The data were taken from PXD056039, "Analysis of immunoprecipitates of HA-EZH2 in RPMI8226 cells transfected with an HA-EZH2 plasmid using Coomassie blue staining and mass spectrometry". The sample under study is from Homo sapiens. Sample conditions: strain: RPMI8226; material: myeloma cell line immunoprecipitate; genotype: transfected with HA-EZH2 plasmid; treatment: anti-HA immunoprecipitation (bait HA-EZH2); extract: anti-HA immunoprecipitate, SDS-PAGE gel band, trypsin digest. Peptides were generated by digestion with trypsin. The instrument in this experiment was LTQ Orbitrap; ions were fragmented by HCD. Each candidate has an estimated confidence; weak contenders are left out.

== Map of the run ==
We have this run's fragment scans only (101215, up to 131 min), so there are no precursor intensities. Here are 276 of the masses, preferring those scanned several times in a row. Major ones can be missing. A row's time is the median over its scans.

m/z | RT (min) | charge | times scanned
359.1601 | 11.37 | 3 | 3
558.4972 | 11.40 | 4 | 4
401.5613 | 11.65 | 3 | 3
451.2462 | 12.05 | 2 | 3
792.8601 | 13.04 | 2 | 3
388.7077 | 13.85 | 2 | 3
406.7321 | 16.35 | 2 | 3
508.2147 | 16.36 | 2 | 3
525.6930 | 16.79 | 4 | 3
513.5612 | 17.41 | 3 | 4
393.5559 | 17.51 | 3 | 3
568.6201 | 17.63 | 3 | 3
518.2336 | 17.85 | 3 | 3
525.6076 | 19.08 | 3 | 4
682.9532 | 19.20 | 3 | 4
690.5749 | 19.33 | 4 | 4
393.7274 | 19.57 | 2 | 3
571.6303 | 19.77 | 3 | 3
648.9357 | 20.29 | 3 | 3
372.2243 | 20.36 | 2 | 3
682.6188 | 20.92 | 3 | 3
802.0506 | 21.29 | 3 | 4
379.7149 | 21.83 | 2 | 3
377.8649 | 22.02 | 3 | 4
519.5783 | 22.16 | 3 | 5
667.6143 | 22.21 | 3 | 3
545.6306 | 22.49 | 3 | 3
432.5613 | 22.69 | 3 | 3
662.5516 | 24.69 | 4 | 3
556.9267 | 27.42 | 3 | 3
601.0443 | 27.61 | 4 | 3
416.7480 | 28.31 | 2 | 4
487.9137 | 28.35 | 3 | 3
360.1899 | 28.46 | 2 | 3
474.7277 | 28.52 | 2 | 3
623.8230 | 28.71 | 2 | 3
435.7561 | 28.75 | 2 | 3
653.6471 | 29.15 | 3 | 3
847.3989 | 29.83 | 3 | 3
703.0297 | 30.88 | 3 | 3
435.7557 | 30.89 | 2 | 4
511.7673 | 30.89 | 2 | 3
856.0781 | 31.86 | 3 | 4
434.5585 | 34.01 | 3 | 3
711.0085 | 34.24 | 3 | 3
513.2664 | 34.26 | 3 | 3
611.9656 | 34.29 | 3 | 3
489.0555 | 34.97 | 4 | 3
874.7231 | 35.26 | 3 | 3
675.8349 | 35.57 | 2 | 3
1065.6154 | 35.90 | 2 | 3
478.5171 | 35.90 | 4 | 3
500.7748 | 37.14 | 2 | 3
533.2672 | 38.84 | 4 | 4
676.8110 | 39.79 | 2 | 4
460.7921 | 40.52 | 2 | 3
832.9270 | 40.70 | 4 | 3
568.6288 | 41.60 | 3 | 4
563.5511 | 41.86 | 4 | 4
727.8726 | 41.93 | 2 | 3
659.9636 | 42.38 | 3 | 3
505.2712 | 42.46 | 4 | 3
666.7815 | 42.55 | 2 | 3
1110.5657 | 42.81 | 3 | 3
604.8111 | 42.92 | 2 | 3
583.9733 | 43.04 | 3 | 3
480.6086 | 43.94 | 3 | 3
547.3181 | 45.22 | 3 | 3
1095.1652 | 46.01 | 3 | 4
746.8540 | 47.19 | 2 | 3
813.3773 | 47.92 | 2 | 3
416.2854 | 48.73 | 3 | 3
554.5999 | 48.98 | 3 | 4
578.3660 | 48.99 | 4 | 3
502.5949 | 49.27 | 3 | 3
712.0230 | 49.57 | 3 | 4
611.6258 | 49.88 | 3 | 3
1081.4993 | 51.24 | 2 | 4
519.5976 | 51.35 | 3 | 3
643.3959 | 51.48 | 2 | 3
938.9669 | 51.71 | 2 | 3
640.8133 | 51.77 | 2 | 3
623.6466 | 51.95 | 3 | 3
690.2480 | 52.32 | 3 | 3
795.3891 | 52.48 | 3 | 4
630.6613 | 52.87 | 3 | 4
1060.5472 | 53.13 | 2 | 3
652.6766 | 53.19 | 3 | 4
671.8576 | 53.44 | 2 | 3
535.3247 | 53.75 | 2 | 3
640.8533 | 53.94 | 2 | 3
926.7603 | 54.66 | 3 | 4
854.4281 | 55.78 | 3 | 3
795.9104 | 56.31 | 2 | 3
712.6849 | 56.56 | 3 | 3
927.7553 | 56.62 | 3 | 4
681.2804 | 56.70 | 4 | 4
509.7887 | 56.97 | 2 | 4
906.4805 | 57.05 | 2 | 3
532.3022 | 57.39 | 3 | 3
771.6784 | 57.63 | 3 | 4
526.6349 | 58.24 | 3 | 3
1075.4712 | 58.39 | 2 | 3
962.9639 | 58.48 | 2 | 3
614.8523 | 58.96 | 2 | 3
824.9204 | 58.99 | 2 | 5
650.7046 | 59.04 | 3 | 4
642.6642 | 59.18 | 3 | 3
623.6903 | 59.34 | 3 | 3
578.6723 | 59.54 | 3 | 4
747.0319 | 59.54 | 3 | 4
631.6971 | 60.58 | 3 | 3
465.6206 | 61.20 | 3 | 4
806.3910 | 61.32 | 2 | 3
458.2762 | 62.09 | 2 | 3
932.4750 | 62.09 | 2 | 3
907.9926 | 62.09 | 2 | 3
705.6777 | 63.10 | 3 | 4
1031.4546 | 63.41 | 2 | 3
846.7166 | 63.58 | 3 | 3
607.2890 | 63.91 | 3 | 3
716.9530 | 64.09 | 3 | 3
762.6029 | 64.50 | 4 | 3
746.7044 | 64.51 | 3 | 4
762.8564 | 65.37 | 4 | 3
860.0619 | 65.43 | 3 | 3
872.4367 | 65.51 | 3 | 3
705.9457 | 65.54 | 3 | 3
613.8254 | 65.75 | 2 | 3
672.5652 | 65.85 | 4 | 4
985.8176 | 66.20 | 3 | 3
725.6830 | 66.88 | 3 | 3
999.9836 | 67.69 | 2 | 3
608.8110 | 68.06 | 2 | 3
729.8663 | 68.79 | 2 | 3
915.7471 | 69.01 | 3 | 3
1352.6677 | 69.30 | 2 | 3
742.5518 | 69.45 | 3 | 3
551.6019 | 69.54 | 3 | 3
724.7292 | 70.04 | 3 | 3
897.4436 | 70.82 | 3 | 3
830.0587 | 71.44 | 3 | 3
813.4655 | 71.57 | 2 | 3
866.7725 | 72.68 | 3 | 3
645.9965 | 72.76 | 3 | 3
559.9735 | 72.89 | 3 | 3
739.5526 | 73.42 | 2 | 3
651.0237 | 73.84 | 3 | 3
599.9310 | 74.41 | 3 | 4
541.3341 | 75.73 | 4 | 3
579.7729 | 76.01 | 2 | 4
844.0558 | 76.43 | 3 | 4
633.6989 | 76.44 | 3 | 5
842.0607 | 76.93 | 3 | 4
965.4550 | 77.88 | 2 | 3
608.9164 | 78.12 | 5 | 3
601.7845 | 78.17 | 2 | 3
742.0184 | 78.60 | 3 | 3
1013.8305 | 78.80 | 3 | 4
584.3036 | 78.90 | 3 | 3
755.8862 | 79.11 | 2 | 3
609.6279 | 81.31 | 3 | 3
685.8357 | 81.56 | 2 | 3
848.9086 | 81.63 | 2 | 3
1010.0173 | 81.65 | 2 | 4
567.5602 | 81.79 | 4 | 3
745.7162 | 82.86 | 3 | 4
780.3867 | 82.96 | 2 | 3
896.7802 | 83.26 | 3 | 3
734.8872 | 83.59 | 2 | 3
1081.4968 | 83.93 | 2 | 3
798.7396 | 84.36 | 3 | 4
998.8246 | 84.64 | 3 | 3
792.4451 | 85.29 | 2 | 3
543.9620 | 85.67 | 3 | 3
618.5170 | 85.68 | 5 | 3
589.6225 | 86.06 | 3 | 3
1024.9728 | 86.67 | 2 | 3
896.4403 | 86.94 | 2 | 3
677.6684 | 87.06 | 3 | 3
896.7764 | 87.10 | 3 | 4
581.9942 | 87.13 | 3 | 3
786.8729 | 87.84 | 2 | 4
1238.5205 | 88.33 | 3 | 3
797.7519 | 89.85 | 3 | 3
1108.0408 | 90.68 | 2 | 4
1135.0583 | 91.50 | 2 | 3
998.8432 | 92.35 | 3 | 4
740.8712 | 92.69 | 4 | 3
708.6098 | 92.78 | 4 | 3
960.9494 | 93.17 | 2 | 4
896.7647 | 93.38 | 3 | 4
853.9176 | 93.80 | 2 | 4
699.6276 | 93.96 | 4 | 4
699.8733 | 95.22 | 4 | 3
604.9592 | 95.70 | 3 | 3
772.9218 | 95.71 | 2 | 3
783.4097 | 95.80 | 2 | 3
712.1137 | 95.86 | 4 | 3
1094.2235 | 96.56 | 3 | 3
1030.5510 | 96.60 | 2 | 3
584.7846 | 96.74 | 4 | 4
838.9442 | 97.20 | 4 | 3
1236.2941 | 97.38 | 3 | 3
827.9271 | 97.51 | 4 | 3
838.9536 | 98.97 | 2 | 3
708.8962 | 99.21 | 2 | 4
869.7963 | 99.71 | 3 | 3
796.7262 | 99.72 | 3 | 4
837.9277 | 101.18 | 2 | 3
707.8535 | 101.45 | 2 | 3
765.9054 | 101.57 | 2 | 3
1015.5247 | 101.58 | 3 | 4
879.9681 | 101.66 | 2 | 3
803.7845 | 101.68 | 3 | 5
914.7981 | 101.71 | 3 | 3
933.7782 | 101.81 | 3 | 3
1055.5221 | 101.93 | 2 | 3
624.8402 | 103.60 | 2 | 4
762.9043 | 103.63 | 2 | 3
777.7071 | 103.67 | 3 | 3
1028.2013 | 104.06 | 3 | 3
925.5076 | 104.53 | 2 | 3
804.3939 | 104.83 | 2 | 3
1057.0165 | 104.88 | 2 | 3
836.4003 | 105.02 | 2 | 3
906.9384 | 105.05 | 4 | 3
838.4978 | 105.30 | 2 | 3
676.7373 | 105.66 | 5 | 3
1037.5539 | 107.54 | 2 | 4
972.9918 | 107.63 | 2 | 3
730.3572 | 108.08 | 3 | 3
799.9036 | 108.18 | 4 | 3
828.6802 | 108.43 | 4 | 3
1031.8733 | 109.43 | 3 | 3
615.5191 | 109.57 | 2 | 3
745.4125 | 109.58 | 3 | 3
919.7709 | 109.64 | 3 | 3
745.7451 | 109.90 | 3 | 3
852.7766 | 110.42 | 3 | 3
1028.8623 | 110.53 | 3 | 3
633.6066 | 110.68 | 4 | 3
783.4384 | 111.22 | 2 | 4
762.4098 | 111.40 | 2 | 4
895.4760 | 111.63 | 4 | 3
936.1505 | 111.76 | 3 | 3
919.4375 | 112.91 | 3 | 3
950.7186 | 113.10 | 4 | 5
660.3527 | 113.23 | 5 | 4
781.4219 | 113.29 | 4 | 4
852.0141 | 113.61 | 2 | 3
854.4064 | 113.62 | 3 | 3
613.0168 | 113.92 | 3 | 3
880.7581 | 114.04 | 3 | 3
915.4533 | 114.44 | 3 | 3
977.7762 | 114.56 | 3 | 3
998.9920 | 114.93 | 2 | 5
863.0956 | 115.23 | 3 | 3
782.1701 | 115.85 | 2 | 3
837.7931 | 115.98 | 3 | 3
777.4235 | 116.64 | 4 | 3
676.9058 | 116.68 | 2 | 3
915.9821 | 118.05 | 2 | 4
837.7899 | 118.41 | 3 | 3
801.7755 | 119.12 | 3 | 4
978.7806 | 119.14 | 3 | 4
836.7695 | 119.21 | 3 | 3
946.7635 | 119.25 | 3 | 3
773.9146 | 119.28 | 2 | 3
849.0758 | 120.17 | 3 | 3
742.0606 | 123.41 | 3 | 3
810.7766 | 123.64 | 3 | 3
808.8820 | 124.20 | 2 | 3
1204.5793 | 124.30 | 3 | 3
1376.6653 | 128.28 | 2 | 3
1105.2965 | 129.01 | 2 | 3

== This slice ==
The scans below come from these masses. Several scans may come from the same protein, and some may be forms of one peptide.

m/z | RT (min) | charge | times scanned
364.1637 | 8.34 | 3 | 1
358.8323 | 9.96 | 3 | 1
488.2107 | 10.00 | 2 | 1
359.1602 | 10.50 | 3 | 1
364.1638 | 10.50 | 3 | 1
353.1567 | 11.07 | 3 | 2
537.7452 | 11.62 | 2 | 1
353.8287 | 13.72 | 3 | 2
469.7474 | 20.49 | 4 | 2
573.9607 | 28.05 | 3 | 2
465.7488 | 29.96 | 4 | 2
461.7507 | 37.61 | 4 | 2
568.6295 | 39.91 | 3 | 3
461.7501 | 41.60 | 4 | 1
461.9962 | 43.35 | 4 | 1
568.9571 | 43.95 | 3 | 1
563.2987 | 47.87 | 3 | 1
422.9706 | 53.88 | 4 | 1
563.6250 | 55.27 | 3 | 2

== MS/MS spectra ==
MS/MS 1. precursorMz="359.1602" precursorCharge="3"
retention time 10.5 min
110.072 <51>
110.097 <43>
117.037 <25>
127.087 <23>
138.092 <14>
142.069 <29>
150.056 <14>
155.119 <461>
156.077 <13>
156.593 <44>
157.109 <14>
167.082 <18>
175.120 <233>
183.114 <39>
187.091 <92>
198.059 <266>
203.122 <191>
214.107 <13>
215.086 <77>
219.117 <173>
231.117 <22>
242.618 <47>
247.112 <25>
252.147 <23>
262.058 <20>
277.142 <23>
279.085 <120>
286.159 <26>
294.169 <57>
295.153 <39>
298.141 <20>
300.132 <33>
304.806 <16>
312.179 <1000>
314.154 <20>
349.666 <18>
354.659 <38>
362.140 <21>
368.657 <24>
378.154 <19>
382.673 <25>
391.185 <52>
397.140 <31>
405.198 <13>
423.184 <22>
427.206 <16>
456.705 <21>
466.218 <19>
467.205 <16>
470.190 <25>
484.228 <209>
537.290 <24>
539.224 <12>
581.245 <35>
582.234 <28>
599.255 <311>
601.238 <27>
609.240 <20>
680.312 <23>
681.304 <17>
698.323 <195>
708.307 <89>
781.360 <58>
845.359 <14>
Marked peaks:
imm H: 110.072
y2^2+: 156.593
y1-H2O: 157.109
y1: 175.120
a2: 203.122
y3^2+: 214.107
internal M[+15.9949]V-CO: 219.117
b2: 231.117
y4^2+: 242.618
internal M[+15.9949]V: 247.112
internal MM[+15.9949]: 279.085
y2-H2O: 294.169
y2-NH3: 295.153
y5^2+: 300.132
y2: 312.179
b3-CH4SO: 314.154
y6^2+: 349.666
internal M[+15.9949]VN[+0.9840]: 362.140
b3: 378.154
y7-CH4SO^2+: 391.185
y7^2+: 423.184
y3: 427.206
y4-H2O: 466.218
y4-NH3: 467.205
y4: 484.228
y5-H2O: 581.245
y5-NH3: 582.234
y5: 599.255
y6-H2O: 680.312
y6-NH3: 681.304
y6: 698.323
y7-CH4SO: 781.360
y7: 845.359
Best match: VMM[+15.9949]VN[+0.9840]GDHR (99%)

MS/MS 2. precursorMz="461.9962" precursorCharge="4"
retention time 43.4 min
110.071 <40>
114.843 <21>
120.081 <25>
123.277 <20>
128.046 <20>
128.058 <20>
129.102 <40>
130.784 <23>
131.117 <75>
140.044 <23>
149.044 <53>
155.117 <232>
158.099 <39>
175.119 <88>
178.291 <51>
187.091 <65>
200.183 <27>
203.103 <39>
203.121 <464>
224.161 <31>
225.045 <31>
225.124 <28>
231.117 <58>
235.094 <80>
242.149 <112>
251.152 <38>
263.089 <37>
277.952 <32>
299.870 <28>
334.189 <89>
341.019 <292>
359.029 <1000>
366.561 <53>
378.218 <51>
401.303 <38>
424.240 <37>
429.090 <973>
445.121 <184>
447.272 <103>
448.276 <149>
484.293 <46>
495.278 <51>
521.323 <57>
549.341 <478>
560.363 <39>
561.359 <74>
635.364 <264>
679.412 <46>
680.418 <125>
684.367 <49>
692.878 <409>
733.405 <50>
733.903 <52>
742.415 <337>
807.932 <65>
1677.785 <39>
Compared with scan 1, the neutral mass is about 769.50 Da heavier. Recurring here: that scan's b2 and y1. Moved by the same mass, divided by the ion's charge: that scan's y7^2+ to 807.932 (y14^2+ here).
Marked peaks:
imm H: 110.071
imm F: 120.081
y1: 175.119
a2: 203.121
b2: 231.117
y9^3+: 366.561
y13^3+: 495.278
y4: 521.323
y9^2+: 549.341
y11^2+: 635.364
y12-NH3^2+: 684.367
y12^2+: 692.878
y13-H2O^2+: 733.405
y13-NH3^2+: 733.903
y13^2+: 742.415
y14^2+: 807.932
Best match: VMMVN[+0.9840]GDHRIGIFAKR (90%)

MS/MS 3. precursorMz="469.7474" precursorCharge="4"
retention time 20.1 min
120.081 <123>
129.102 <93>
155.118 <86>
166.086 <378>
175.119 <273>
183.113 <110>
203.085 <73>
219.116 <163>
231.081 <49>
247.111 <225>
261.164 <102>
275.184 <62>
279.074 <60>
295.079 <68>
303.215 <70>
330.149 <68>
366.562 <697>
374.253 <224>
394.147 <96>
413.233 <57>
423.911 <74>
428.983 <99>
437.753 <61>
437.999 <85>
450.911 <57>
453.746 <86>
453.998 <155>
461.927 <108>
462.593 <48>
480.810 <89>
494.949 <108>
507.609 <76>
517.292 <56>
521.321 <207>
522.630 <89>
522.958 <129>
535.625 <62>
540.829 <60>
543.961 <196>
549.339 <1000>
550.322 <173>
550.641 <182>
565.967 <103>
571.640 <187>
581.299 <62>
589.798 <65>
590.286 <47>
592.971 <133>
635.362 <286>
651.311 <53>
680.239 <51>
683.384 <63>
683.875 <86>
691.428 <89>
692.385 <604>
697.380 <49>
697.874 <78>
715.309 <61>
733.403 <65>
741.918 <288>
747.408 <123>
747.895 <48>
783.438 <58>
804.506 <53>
Against scan 2, this peptide measures about 31.00 Da heavier. Shared peaks include scan 2's y1, y4, y9^2+, y9^3+ and y11^2+.
Marked peaks:
imm F: 120.081
y1: 175.119
b2-CH4SO: 183.113
a2: 219.116
b2: 247.111
y4^2+: 261.164
internal M[+15.9949]M[+15.9949]: 295.079
y2: 303.215
b3-CH4SO: 330.149
y9^3+: 366.562
y3: 374.253
b3: 394.147
y11^3+: 423.911
precursor-CH4SO^4+: 453.746
precursor-CH4SO^4+ isotope: 453.998
y12^3+: 461.927
y8^2+: 480.810
y13^3+: 494.949
y4: 521.321
y9-NH3^2+: 540.829
y14^3+: 543.961
y9^2+: 549.339
y15^3+: 592.971
y11^2+: 635.362
y12-H2O^2+: 683.384
y12-NH3^2+: 683.875
y6: 691.428
y12^2+: 692.385
b7-CH4SO: 715.309
y13-NH3^2+: 733.403
y13^2+: 741.918
y7: 804.506
Best match: VM[+15.9949]M[+15.9949]VNGDHRIGIFAKR (99%)

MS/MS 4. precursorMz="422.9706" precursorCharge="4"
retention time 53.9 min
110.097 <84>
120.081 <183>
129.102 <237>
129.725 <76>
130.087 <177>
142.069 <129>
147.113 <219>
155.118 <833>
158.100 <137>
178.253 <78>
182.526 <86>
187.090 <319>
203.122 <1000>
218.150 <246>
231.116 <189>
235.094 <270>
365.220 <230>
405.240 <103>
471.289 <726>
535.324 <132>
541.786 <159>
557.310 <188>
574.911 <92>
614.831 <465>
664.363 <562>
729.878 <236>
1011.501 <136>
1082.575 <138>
Relative to scan 2, the neutral mass is about 156.10 Da lighter. The peaks in common include that scan's b2. Moved by the same mass, divided by the ion's charge: that scan's y4 to 365.220 (y3 here), y9^2+ to 471.289 (y8^2+ here), y11^2+ to 557.310 (y10^2+ here), y12^2+ to 614.831 (y11^2+ here), y13^2+ to 664.363 (y12^2+ here).
Marked peaks:
imm F: 120.081
y1-H2O: 129.102
y1-NH3: 130.087
y1: 147.113
a2: 203.122
y2: 218.150
b2: 231.116
y3: 365.220
y8^2+: 471.289
y5: 535.324
y10^2+: 557.310
y11^2+: 614.831
y12^2+: 664.363
y13^2+: 729.878
Best match: VMMVN[+0.9840]GDHRIGIFAK (99%)

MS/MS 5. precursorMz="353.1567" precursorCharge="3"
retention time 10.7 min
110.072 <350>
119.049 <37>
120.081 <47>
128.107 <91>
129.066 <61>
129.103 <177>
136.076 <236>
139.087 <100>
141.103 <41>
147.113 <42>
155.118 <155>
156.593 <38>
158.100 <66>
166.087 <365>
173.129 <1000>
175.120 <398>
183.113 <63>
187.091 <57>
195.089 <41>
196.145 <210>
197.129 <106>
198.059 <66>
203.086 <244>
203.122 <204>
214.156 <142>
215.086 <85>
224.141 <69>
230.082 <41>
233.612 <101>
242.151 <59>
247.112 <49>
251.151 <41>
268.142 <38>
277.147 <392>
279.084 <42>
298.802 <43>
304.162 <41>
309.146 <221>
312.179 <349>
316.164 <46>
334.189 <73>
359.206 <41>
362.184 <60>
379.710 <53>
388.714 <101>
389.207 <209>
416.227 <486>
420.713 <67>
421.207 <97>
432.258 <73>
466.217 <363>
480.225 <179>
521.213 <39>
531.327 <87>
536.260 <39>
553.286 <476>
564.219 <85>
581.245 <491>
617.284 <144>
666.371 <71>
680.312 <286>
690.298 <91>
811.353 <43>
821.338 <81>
Against scan 1, this peptide measures about 18.01 Da lighter. The peaks in common include scan 1's y1, y2 and y2^2+. Shifted by that mass: scan 1's y5 to 581.245, y6 to 680.312.
Marked peaks:
imm H: 110.072
y2^2+: 156.593
y1: 175.120
b2-CH4SO: 183.113
y4-H2O^2+: 233.612
b2: 247.112
y2: 312.179
y4-H2O: 466.217
y5-NH3: 564.219
y5: 581.245
y6: 680.312
y7: 811.353
Best match: VM[+15.9949]MVN[-17.0265]GDHR (55%)

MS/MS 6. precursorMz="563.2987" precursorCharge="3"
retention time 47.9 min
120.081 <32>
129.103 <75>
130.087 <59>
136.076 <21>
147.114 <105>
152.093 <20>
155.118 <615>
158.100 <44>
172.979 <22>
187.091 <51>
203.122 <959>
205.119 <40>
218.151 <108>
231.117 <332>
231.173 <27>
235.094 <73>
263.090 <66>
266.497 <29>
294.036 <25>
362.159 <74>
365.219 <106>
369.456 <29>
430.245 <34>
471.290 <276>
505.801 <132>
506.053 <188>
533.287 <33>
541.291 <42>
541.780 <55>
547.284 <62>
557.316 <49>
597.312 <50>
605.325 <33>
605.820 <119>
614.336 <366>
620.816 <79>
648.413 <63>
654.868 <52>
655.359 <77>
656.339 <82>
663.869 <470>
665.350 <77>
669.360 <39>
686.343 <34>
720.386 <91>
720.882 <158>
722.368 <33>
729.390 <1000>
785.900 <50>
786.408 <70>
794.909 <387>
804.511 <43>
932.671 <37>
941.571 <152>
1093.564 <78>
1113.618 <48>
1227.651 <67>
Relative to scan 4, the neutral mass is about 0.98 Da lighter. Shared peaks include that scan's b2, y1, y2, y3, y8^2+ and y10^2+. Shifted by that mass, divided by the ion's charge: that scan's y11^2+ to 614.336, y12^2+ to 663.869, y13^2+ to 729.390.
Marked peaks:
imm F: 120.081
y1-H2O: 129.103
y1-NH3: 130.087
y1: 147.114
a2: 203.122
y2: 218.151
b2: 231.117
internal MM-CO: 235.094
internal MM: 263.090
b3: 362.159
y3: 365.219
y8^2+: 471.290
y10^2+: 557.316
y11-H2O^2+: 605.325
y11-NH3^2+: 605.820
y11^2+: 614.336
y6: 648.413
y12-H2O^2+: 654.868
y12-NH3^2+: 655.359
y12^2+: 663.869
y13-H2O^2+: 720.386
y13-NH3^2+: 720.882
y13^2+: 729.390
y14-H2O^2+: 785.900
y14-H2O^2+ isotope: 786.408
y14^2+: 794.909
y7: 804.511
y8: 941.571
y10: 1113.618
Best match: VMMVNGDHRIGIFAK (99%)

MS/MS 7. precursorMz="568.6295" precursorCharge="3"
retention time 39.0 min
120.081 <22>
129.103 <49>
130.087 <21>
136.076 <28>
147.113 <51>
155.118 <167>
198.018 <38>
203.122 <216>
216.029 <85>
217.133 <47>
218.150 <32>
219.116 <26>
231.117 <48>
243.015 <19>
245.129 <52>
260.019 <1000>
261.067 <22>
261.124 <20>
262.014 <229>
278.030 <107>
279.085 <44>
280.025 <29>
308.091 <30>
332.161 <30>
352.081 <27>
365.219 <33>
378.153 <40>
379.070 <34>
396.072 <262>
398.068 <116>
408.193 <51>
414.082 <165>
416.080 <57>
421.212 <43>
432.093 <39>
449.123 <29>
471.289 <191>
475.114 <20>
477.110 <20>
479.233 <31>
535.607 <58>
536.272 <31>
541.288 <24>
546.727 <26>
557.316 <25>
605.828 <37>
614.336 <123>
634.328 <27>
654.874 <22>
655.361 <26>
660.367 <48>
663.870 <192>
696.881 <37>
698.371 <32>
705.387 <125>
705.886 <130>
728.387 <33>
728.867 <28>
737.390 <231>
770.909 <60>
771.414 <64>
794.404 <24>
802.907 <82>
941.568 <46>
Compared with scan 6, this peptide measures about 15.99 Da heavier. The peaks in common include that scan's y1, y2, y3, y8, y8^2+, y10^2+, y11^2+ and y12^2+. Moved by the same mass, divided by the ion's charge: scan 6's b3 to 378.153, y13^2+ to 737.390, y14^2+ to 802.907.
Marked peaks:
imm F: 120.081
y1-H2O: 129.103
y1-NH3: 130.087
y1: 147.113
a2: 203.122
y2: 218.150
b2: 231.117
y3: 365.219
b3: 378.153
y8^2+: 471.289
y14^3+: 535.607
y10^2+: 557.316
y11-NH3^2+: 605.828
y11^2+: 614.336
y12-NH3^2+: 655.361
y12^2+: 663.870
y13-CH4SO^2+: 705.387
y13-CH4SO^2+ isotope: 705.886
y13-H2O^2+: 728.387
y13-NH3^2+: 728.867
y13^2+: 737.390
y14-CH4SO^2+: 770.909
y14-CH4SO^2+ isotope: 771.414
y14^2+: 802.907
y8: 941.568
Best match: VMM[+15.9949]VNGDHRIGIFAK (99%)

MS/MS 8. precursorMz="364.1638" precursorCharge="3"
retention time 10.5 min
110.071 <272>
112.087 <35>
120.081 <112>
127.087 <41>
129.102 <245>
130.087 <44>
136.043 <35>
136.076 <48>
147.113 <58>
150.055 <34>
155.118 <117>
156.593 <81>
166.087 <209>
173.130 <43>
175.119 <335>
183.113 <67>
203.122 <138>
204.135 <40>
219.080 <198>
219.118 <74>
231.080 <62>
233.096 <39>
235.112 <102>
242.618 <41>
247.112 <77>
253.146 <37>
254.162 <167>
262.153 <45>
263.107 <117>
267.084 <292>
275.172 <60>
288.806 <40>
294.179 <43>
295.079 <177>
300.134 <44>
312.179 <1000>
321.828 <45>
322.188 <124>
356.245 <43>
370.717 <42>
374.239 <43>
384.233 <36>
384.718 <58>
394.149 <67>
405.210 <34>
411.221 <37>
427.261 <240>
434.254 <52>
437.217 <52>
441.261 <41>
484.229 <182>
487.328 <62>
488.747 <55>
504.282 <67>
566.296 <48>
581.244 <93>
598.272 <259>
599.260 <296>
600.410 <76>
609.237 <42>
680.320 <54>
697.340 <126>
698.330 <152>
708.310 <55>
Relative to scan 1, this peptide measures about 15.01 Da heavier. The peaks in common include that scan's y1, y2, y2^2+, y4 and y4^2+.
Marked peaks:
imm H: 110.071
imm R-NH3: 112.087
y2^2+: 156.593
y1: 175.119
b2-CH4SO: 183.113
a2: 219.118
y4^2+: 242.618
b2: 247.112
y2: 312.179
b3: 394.149
y4: 484.229
y5-NH3: 581.244
y5: 598.272
y6-NH3: 680.320
y6: 697.340
Best match: VM[+15.9949]M[+15.9949]VNGDHR (99%)

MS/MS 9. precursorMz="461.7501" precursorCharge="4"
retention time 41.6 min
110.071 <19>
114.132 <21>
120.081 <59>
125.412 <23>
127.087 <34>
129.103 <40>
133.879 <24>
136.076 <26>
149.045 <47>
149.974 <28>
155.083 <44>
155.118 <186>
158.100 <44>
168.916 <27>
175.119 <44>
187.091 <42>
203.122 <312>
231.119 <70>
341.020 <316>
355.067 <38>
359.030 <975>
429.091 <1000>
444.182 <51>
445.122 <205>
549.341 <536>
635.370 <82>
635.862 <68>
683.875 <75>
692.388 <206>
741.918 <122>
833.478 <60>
Compared with scan 2, the neutral mass is about 0.98 Da lighter. The peaks in common include that scan's b2, y1, y9^2+ and y11^2+. Shifted by that mass, divided by the ion's charge: that scan's y12^2+ to 692.388, y13^2+ to 741.918.
Marked peaks:
imm H: 110.071
imm F: 120.081
y1: 175.119
a2: 203.122
b2: 231.119
y9^2+: 549.341
y11^2+: 635.370
y12-NH3^2+: 683.875
y12^2+: 692.388
y13^2+: 741.918
Best match: VMMVNGDHRIGIFAKR (90%)

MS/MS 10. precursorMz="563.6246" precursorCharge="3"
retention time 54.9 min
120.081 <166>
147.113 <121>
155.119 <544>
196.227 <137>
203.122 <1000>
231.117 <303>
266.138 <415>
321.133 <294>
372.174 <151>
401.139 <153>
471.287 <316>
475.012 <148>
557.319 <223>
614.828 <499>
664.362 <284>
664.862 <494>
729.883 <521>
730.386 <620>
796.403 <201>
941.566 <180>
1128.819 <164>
The same neutral mass as scan 4, in a different charge state. Shared peaks include that scan's b2, y1, y8^2+, y10^2+, y11^2+, y12^2+ and y13^2+.
Marked peaks:
imm F: 120.081
y1: 147.113
a2: 203.122
b2: 231.117
y8^2+: 471.287
y10^2+: 557.319
y11^2+: 614.828
y12^2+: 664.362
y13^2+: 729.883
y13^2+ isotope: 730.386
y8: 941.566
Best match: VMMVN[+0.9840]GDHRIGIFAK (90%)

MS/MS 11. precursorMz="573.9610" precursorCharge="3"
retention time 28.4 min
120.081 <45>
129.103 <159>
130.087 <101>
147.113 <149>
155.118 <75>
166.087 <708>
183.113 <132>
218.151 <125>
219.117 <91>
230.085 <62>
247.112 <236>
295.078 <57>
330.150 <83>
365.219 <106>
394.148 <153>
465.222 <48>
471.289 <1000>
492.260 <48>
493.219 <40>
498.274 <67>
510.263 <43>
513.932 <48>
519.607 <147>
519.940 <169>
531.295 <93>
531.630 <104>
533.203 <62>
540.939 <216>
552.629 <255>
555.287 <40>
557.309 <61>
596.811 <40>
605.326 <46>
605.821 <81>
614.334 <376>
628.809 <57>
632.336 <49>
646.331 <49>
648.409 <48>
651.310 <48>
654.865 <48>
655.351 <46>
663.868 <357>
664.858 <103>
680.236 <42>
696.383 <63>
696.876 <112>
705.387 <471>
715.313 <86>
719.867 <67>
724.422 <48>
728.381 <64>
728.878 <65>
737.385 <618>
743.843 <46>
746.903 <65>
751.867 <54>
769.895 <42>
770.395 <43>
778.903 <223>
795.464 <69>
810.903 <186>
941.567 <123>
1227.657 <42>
Compared with scan 7, the neutral mass is about 15.99 Da heavier. Shared peaks include that scan's y2, y3, y8, y8^2+, y10^2+, y11^2+, y12^2+ and y13^2+. Shifted by that mass, divided by the ion's charge: that scan's b2 to 247.112, b3 to 394.148, y14^2+ to 810.903, y14^3+ to 540.939.
Marked peaks:
imm F: 120.081
y1-H2O: 129.103
y1-NH3: 130.087
y1: 147.113
y3^2+: 183.113
y2: 218.151
a2: 219.117
b2: 247.112
internal M[+15.9949]M[+15.9949]: 295.078
b3-CH4SO: 330.150
y3: 365.219
b3: 394.148
a4: 465.222
y8^2+: 471.289
b4: 493.219
y14^3+: 540.939
precursor-CH4SO^3+: 552.629
y10^2+: 557.309
y11-H2O^2+: 605.326
y11-NH3^2+: 605.821
y11^2+: 614.334
y6: 648.409
y12-H2O^2+: 654.865
y12-NH3^2+: 655.351
y12^2+: 663.868
y13-CH4SO^2+: 705.387
b7-CH4SO: 715.313
y13-H2O^2+: 728.381
y13-NH3^2+: 728.878
y13^2+: 737.385
b13^2+: 751.867
y14-CH4SO^2+: 778.903
y14^2+: 810.903
y8: 941.567
y11: 1227.657
Best match: VM[+15.9949]M[+15.9949]VNGDHRIGIFAK (99%)

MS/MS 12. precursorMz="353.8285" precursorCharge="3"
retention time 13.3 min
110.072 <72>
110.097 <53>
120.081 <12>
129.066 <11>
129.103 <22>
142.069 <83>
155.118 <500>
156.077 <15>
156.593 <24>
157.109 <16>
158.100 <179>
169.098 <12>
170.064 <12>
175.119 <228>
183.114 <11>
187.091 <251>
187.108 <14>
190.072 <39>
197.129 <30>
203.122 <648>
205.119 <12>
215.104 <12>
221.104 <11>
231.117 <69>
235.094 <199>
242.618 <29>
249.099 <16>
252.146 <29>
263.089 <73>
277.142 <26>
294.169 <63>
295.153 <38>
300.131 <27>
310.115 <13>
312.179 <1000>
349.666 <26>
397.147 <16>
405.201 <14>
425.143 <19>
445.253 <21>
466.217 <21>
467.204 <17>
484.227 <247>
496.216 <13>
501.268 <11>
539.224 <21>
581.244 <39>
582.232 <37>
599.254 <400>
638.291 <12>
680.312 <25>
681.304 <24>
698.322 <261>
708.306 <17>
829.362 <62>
Compared with scan 1, this peptide measures about 16.00 Da lighter. Shared peaks include scan 1's y2, y2^2+, y4, y4^2+, y5, y5^2+, y6 and y6^2+. Shifted by that mass: scan 1's y7 to 829.362.
Marked peaks:
imm H: 110.072
y2^2+: 156.593
y1-H2O: 157.109
y1: 175.119
internal VN[+0.9840]-CO: 187.108
a2: 203.122
internal VN[+0.9840]: 215.104
b2: 231.117
internal MM-CO: 235.094
y4^2+: 242.618
internal MM: 263.089
y2-H2O: 294.169
y2-NH3: 295.153
y5^2+: 300.131
internal GDH: 310.115
y2: 312.179
y6^2+: 349.666
internal N[+0.9840]GDH: 425.143
y4-H2O: 466.217
y4-NH3: 467.204
y4: 484.227
y5-H2O: 581.244
y5-NH3: 582.232
y5: 599.254
y6-H2O: 680.312
y6-NH3: 681.304
y6: 698.322
y7: 829.362
Best match: VMMVN[+0.9840]GDHR (99%)

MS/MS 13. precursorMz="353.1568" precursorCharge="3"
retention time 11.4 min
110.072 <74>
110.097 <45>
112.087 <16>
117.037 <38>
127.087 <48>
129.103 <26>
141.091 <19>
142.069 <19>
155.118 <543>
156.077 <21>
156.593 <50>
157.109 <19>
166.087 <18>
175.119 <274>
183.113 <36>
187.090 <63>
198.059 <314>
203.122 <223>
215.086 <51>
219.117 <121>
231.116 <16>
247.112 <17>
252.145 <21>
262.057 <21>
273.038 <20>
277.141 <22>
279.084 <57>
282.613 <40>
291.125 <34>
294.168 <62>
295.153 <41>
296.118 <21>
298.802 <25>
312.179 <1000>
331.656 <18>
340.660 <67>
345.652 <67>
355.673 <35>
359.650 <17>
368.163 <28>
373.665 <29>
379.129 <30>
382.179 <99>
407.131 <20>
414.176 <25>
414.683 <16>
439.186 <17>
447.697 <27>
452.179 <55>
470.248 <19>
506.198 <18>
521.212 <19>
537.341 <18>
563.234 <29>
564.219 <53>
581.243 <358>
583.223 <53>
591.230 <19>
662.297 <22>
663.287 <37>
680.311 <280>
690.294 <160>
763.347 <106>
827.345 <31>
Compared with scan 8, the neutral mass is about 33.02 Da lighter. The peaks in common include that scan's y1, y2 and y2^2+.
Marked peaks:
imm H: 110.072
imm R-NH3: 112.087
y2^2+: 156.593
y1-H2O: 157.109
y1: 175.119
a2: 203.122
internal M[+15.9949]V-CO: 219.117
b2: 231.116
internal M[+15.9949]V: 247.112
internal MM[+15.9949]: 279.084
y5-NH3^2+: 282.613
y5^2+: 291.125
y2-H2O: 294.168
y2-NH3: 295.153
y2: 312.179
y6-H2O^2+: 331.656
y6^2+: 340.660
y7-CH4SO^2+: 382.179
internal N[-17.0265]GDH: 407.131
y7^2+: 414.176
y5-H2O: 563.234
y5-NH3: 564.219
y5: 581.243
y6-H2O: 662.297
y6-NH3: 663.287
y6: 680.311
y7-CH4SO: 763.347
y7: 827.345
Best match: VMM[+15.9949]VN[-17.0265]GDHR (70%)

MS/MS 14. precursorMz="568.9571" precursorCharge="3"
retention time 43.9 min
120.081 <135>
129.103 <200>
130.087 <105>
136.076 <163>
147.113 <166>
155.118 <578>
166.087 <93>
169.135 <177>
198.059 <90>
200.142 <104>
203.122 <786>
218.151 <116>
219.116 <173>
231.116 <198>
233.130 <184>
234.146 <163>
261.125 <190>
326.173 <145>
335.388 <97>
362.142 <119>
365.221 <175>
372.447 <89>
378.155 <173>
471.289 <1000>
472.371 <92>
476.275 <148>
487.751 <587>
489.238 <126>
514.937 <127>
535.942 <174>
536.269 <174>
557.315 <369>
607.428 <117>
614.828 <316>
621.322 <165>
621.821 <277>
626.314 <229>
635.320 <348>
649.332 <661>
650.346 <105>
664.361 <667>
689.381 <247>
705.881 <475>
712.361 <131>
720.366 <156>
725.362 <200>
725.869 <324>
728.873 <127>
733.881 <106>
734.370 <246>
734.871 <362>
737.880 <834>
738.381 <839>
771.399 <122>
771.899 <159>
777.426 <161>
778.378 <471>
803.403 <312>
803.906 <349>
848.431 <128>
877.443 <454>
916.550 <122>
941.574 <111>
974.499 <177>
Relative to scan 7, the neutral mass is about 0.98 Da heavier. Recurring here: that scan's b2, b3, y1, y2, y3, y8, y8^2+ and y10^2+. Moved by the same mass, divided by the ion's charge: that scan's y11^2+ to 614.828, y12^2+ to 664.361, y13^2+ to 737.880, y14^2+ to 803.403.
Marked peaks:
imm F: 120.081
y1-H2O: 129.103
y1-NH3: 130.087
y1: 147.113
y2-H2O: 200.142
a2: 203.122
y2: 218.151
b2: 231.116
internal M[+15.9949]VN[+0.9840]: 362.142
y3: 365.221
b3: 378.155
y8^2+: 471.289
y10^2+: 557.315
y11^2+: 614.828
y12^2+: 664.361
y13-CH4SO^2+: 705.881
y13-H2O^2+: 728.873
y13^2+: 737.880
y13^2+ isotope: 738.381
y14-CH4SO^2+: 771.399
y14-CH4SO^2+ isotope: 771.899
y14^2+: 803.403
y14^2+ isotope: 803.906
y8: 941.574
Best match: VMM[+15.9949]VN[+0.9840]GDHRIGIFAK (99%)

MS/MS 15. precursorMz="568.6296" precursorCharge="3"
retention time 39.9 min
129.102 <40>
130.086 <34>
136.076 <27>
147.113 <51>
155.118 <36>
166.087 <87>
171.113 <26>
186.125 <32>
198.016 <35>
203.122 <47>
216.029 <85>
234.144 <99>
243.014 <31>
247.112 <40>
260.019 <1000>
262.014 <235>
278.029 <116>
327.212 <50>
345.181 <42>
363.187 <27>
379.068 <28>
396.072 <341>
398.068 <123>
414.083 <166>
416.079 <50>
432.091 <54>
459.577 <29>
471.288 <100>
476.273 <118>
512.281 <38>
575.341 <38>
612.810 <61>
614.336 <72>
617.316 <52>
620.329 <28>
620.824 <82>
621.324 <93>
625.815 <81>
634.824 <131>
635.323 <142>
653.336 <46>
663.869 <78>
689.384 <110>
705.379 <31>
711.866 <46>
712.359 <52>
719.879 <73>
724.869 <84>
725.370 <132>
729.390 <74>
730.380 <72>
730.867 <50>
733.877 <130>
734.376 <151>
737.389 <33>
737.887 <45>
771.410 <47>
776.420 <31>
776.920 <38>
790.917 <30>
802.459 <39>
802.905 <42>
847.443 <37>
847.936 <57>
The same precursor as scan 7. A modification may sit on another residue here, which would move the fragments between the two sites. Recurring here: scan 7's y1, y8^2+, y11^2+, y12^2+ and y14^2+.
Marked peaks:
y1-H2O: 129.102
y1-NH3: 130.086
y1: 147.113
b2: 247.112
y8^2+: 471.288
y11^2+: 614.336
y12^2+: 663.869
y13^2+: 729.390
y14^2+: 802.905
Best match: VM[+15.9949]MVNGDHRIGIFAK (85%) or VMM[+15.9949]VNGDHRIGIFAK (5%)
Positional isomers that this scan does not fully resolve.

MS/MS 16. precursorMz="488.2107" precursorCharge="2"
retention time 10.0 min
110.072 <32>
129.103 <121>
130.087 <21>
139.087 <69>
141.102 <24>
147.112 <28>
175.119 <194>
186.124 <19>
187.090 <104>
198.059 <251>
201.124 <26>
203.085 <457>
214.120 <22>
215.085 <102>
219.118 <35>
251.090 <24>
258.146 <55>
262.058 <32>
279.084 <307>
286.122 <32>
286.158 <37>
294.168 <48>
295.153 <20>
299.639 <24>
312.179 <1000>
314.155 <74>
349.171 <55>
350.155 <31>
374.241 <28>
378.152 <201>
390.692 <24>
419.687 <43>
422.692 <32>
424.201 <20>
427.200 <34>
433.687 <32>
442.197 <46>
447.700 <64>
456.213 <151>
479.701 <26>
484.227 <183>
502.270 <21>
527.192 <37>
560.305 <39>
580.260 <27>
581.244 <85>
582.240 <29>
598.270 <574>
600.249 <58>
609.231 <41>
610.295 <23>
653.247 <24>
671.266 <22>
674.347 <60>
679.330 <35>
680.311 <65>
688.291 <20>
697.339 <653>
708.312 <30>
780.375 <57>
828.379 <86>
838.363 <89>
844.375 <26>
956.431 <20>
Against scan 8, the neutral mass is about 115.06 Da lighter. The peaks in common include scan 8's y1, y2, y4, y5 and y6. Moved by the same mass: scan 8's b3 to 279.084 (b2 here).
Marked peaks:
imm H: 110.072
y1: 175.119
internal VN-CO: 186.124
internal VN: 214.120
b2-CH4SO: 215.085
a2: 251.090
b2: 279.084
y2-H2O: 294.168
y2-NH3: 295.153
y5^2+: 299.639
y2: 312.179
b3-CH4SO: 314.155
y6^2+: 349.171
a3: 350.155
b3: 378.152
y7-CH4SO^2+: 390.692
y7^2+: 422.692
precursor-CH4SO^2+: 456.213
precursor-NH3^2+: 479.701
y4: 484.227
y5-H2O: 580.260
y5-NH3: 581.244
y5: 598.270
b6-CH4SO: 600.249
y6-H2O: 679.330
y6-NH3: 680.311
y6: 697.339
y7-CH4SO: 780.375
y7: 844.375
Best match: MM[+15.9949]VNGDHR (90%) or M[+15.9949]MVNGDHR (10%)
Positional isomers that this scan does not fully resolve.

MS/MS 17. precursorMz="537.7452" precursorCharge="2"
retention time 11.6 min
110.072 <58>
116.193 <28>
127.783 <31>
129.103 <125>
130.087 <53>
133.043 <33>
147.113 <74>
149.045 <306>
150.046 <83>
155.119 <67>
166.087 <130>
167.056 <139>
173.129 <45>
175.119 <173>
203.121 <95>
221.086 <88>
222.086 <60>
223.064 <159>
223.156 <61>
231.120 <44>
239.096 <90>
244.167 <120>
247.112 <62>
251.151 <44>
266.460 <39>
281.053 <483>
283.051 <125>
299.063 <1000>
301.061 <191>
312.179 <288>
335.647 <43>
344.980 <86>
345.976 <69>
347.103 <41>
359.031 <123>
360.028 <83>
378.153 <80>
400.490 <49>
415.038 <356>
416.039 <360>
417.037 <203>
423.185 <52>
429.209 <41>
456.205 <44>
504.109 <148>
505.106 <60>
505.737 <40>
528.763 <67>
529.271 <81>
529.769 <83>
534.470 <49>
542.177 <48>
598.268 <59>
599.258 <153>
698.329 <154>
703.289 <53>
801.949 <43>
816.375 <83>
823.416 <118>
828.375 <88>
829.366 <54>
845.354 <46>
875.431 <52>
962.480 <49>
Relative to scan 8, the neutral mass is about 15.99 Da lighter. Shared peaks include scan 8's b2, y1, y2 and y5. Moved by the same mass: scan 8's b3 to 378.153.
Marked peaks:
imm H: 110.072
y1: 175.119
b2: 247.112
y2: 312.179
b3: 378.153
y5: 598.268
y7: 828.375
Best match: VM[+15.9949]MVNGDHR (80%) or VMM[+15.9949]VNGDHR (10%)
Positional isomers that this scan does not fully resolve.

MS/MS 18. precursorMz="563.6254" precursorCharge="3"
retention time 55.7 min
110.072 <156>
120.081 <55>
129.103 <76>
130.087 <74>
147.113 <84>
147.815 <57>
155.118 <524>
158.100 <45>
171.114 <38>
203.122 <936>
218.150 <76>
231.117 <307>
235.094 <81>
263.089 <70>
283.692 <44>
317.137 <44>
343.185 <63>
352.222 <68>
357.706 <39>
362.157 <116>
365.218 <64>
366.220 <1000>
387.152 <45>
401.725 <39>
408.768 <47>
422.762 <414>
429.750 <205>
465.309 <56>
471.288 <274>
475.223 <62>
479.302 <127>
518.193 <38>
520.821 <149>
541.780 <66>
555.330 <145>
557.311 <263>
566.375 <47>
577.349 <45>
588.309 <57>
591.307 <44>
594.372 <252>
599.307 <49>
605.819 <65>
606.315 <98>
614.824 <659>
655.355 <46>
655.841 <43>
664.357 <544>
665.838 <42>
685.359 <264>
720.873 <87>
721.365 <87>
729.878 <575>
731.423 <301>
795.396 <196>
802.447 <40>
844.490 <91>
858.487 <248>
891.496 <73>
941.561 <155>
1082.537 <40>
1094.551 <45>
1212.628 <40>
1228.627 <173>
Same neutral mass as scan 4, in a different charge state, but 2 min later. Shared peaks include that scan's y1, y2, y3, y8^2+, y10^2+, y11^2+, y12^2+ and y13^2+.
Marked peaks:
imm H: 110.072
imm F: 120.081
y1-H2O: 129.103
y1-NH3: 130.087
y1: 147.113
internal IG: 171.114
a2: 203.122
y2: 218.150
b2: 231.117
internal MM-CO: 235.094
internal MM: 263.089
b3: 362.157
y3: 365.218
internal VN[+0.9840]GD: 387.152
y8^2+: 471.288
y10^2+: 557.311
y11-H2O^2+: 605.819
y11-NH3^2+: 606.315
y11^2+: 614.824
y12-H2O^2+: 655.355
y12-NH3^2+: 655.841
y12^2+: 664.357
y13-H2O^2+: 720.873
y13-NH3^2+: 721.365
y13^2+: 729.878
y14^2+: 795.396
y8: 941.561
y11: 1228.627
Best match: VMMVN[+0.9840]GDHRIGIFAK (99%)

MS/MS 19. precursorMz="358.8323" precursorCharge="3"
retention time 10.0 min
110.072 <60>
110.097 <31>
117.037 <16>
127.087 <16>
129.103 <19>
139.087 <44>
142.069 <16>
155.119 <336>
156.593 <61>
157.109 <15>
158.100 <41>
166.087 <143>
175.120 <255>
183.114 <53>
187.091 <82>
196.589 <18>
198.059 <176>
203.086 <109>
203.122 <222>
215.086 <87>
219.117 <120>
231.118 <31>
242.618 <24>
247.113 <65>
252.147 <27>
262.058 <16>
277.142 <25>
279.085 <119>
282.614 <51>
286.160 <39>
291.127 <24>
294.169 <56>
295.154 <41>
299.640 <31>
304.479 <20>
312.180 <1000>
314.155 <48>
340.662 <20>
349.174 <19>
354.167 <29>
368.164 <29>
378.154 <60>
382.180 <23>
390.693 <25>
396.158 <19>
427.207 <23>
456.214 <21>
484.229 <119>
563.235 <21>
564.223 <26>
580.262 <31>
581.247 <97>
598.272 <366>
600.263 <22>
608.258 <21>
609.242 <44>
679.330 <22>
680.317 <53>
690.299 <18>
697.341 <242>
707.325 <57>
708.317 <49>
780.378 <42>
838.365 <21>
Marked peaks:
imm H: 110.072
y2^2+: 156.593
y1-H2O: 157.109
y1: 175.120
b2-CH4SO: 183.114
internal MV-CO: 203.122
a2: 219.117
internal MV: 231.118
y4^2+: 242.618
b2: 247.113
internal M[+15.9949]M: 279.085
y5-NH3^2+: 291.127
y2-H2O: 294.169
y2-NH3: 295.154
y5^2+: 299.640
y2: 312.180
b3-CH4SO: 314.155
y6-NH3^2+: 340.662
y6^2+: 349.174
b3: 378.154
y3: 427.207
y4: 484.229
y5-H2O: 580.262
y5-NH3: 581.247
y5: 598.272
y6-H2O: 679.330
y6-NH3: 680.317
y6: 697.341
Best match: VM[+15.9949]MVNGDHR (50%) or VMM[+15.9949]VNGDHR (50%)
Positional isomers that this scan does not fully resolve.

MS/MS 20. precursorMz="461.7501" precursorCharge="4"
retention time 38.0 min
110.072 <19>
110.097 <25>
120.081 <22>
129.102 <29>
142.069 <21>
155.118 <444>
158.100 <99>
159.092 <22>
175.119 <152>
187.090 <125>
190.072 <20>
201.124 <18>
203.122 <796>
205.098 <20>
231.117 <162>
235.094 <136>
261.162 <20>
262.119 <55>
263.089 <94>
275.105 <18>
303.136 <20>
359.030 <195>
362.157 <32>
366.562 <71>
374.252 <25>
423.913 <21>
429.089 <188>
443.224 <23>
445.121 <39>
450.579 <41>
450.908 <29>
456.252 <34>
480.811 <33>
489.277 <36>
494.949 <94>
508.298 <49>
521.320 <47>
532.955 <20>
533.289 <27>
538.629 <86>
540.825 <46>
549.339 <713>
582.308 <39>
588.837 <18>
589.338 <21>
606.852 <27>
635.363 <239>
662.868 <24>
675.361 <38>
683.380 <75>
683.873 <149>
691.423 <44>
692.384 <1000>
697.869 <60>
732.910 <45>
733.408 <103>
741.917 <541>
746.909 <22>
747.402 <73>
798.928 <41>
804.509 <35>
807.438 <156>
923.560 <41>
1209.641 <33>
Same precursor as scan 9, but 4 min earlier. The peaks in common include that scan's b2, y1, y9^2+, y11^2+, y12^2+ and y13^2+.
Marked peaks:
imm H: 110.072
imm F: 120.081
y1: 175.119
a2: 203.122
b2: 231.117
internal MM-CO: 235.094
y4^2+: 261.162
internal MM: 263.089
b3: 362.157
y9^3+: 366.562
y3: 374.252
y11^3+: 423.913
y8^2+: 480.811
y13^3+: 494.949
y4: 521.320
y14^3+: 538.629
y9-NH3^2+: 540.825
y9^2+: 549.339
y15^3+: 582.308
y10^2+: 606.852
y11^2+: 635.363
y12-H2O^2+: 683.380
y12-NH3^2+: 683.873
y6: 691.423
y12^2+: 692.384
y13-H2O^2+: 732.910
y13-NH3^2+: 733.408
y13^2+: 741.917
y14-NH3^2+: 798.928
y7: 804.509
y14^2+: 807.438
Best match: VMMVNGDHRIGIFAKR (99%)

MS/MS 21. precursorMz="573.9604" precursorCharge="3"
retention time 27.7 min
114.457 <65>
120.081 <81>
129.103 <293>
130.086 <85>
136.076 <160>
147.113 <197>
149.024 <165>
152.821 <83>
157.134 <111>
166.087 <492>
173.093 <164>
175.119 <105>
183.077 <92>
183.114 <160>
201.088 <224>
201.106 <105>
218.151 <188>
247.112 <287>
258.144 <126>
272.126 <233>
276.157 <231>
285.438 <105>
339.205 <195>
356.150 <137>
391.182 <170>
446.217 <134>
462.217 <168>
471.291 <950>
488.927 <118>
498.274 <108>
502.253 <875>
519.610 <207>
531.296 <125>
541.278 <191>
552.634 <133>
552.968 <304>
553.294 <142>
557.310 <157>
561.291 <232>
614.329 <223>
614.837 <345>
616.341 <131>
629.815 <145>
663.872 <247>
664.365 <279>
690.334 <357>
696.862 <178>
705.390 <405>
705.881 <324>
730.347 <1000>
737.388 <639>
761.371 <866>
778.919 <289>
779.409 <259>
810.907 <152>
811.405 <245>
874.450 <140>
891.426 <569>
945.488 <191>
Same precursor as scan 11. The peaks in common include that scan's y1, y2, y3^2+, y8^2+, y10^2+, y12^2+, y13^2+ and y14^2+.
Marked peaks:
imm F: 120.081
y1-H2O: 129.103
y1-NH3: 130.086
y1: 147.113
y3^2+: 183.114
y2: 218.151
b2: 247.112
y8^2+: 471.291
precursor-CH4SO^3+: 552.634
y10^2+: 557.310
y12^2+: 663.872
y13-CH4SO^2+: 705.390
y13^2+: 737.388
y14^2+: 810.907
y14^2+ isotope: 811.405
Best match: VM[+15.9949]M[+15.9949]VNGDHRIGIFAK (99%)
Probably mixed in: EAALAEVADEK/2 at m/z 573.29, with b2 201.088, b3 272.126, y2 276.157, y3 391.182, y5 561.291, y6 690.334, y7 761.371, y8 874.450, y9 945.488

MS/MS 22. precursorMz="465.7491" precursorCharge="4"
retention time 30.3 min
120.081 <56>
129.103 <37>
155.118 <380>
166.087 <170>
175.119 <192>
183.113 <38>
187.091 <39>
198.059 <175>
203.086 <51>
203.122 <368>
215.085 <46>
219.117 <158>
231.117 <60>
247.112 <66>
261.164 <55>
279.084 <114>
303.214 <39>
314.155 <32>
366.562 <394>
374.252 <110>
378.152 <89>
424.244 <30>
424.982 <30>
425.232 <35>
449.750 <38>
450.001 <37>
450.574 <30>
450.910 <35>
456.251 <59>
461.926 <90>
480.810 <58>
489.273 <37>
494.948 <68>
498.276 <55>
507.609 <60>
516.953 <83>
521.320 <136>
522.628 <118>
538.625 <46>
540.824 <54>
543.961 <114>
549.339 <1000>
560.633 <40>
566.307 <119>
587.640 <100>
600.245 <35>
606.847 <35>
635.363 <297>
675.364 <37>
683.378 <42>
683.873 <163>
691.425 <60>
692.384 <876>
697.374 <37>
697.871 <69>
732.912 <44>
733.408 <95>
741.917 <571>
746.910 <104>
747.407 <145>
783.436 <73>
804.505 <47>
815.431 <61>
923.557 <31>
Relative to scan 3, the neutral mass is about 15.99 Da lighter. Shared peaks include scan 3's y9^2+, y9^3+, y11^2+, y12^2+, y12^3+, y13^2+, y13^3+ and y14^3+. Shifted by that mass, divided by the ion's charge: scan 3's b2 to 231.117, b3 to 378.152, y15^3+ to 587.640.
Marked peaks:
imm F: 120.081
y1: 175.119
a2: 203.122
internal M[+15.9949]V-CO: 219.117
b2: 231.117
internal M[+15.9949]V: 247.112
y4^2+: 261.164
internal MM[+15.9949]: 279.084
y2: 303.214
b3-CH4SO: 314.155
y9^3+: 366.562
y3: 374.252
b3: 378.152
precursor-CH4SO^4+: 449.750
precursor-CH4SO^4+ isotope: 450.001
y12^3+: 461.926
y8^2+: 480.810
y13^3+: 494.948
y4: 521.320
y9-NH3^2+: 540.824
y14^3+: 543.961
y9^2+: 549.339
y15^3+: 587.640
y10^2+: 606.847
y11^2+: 635.363
y12-H2O^2+: 683.378
y12-NH3^2+: 683.873
y6: 691.425
y12^2+: 692.384
y13-H2O^2+: 732.912
y13-NH3^2+: 733.408
y13^2+: 741.917
y14-CH4SO^2+: 783.436
y7: 804.505
y14^2+: 815.431
Best match: VMM[+15.9949]VNGDHRIGIFAKR (90%) or VM[+15.9949]MVNGDHRIGIFAKR (10%)
Positional isomers that this scan does not fully resolve.

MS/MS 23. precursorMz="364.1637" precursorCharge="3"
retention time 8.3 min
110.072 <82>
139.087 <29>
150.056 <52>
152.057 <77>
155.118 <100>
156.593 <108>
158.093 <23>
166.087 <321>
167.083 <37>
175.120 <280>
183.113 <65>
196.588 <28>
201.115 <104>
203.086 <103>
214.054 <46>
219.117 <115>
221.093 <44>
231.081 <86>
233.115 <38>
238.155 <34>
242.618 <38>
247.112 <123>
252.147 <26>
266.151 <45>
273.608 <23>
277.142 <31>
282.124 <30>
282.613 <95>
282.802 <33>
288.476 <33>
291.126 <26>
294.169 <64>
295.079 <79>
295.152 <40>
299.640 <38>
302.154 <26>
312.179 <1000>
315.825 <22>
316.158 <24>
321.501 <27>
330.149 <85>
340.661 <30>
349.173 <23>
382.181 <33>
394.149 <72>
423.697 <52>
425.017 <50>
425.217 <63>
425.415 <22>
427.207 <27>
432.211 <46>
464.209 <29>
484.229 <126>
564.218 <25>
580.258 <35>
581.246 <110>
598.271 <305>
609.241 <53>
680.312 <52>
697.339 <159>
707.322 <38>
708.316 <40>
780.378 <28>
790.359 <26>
Same precursor as scan 8, but 2 min earlier. The peaks in common include that scan's b3, y1, y2, y2^2+, y4, y4^2+, y5 and y6.
Marked peaks:
imm H: 110.072
y2^2+: 156.593
y1-NH3: 158.093
y1: 175.120
b2-CH4SO: 183.113
a2: 219.117
y4^2+: 242.618
b2: 247.112
y5-NH3^2+: 291.126
y2-H2O: 294.169
internal M[+15.9949]M[+15.9949]: 295.079
y2-NH3: 295.152
y5^2+: 299.640
y2: 312.179
b3-CH4SO: 330.149
y6-NH3^2+: 340.661
y6^2+: 349.173
b3: 394.149
y3: 427.207
y4: 484.229
y5-H2O: 580.258
y5-NH3: 581.246
y5: 598.271
y6-NH3: 680.312
y6: 697.339
y7-CH4SO: 780.378
Best match: VM[+15.9949]M[+15.9949]VNGDHR (99%)

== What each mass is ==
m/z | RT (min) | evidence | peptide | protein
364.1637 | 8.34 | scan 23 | VM[+15.9949]M[+15.9949]VNGDHR | EZH2
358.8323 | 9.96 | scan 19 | VM[+15.9949]MVNGDHR (site uncertain) | EZH2
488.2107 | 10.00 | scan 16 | MM[+15.9949]VNGDHR (site uncertain) | EZH2
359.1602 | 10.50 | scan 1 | VMM[+15.9949]VN[+0.9840]GDHR | EZH2
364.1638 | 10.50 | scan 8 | VM[+15.9949]M[+15.9949]VNGDHR | EZH2
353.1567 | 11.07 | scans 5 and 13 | VMM[+15.9949]VN[-17.0265]GDHR (uncertain) | EZH2, if the peptide is right
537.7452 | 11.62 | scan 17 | VM[+15.9949]MVNGDHR (site uncertain) | EZH2
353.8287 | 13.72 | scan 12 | VMMVN[+0.9840]GDHR | EZH2
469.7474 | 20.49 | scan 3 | VM[+15.9949]M[+15.9949]VNGDHRIGIFAKR | EZH2
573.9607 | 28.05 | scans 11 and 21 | VM[+15.9949]M[+15.9949]VNGDHRIGIFAK | EZH2
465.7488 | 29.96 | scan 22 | VMM[+15.9949]VNGDHRIGIFAKR (site uncertain) | EZH2
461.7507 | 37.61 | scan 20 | VMMVNGDHRIGIFAKR | EZH2
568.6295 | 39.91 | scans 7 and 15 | VMM[+15.9949]VNGDHRIGIFAK | EZH2
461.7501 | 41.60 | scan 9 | VMMVNGDHRIGIFAKR | EZH2
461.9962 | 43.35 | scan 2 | VMMVN[+0.9840]GDHRIGIFAKR | EZH2
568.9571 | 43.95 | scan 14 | VMM[+15.9949]VN[+0.9840]GDHRIGIFAK | EZH2
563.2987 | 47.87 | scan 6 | VMMVNGDHRIGIFAK | EZH2
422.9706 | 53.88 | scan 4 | VMMVN[+0.9840]GDHRIGIFAK | EZH2
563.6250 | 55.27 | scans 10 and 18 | VMMVN[+0.9840]GDHRIGIFAK | EZH2

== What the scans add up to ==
- Scans 1, 2, 3, 4, 6, 7, 8, 9, 10, 11, 12, 14, 15, 16, 17, 18, 19, 20, 21, 22 and 23: 4 peptides of Histone-lysine N-methyltransferase EZH2 (EZH2, Q15910). These scans cover residues 699-714 of its 746 residues. Scans 5 and 13 may belong here too.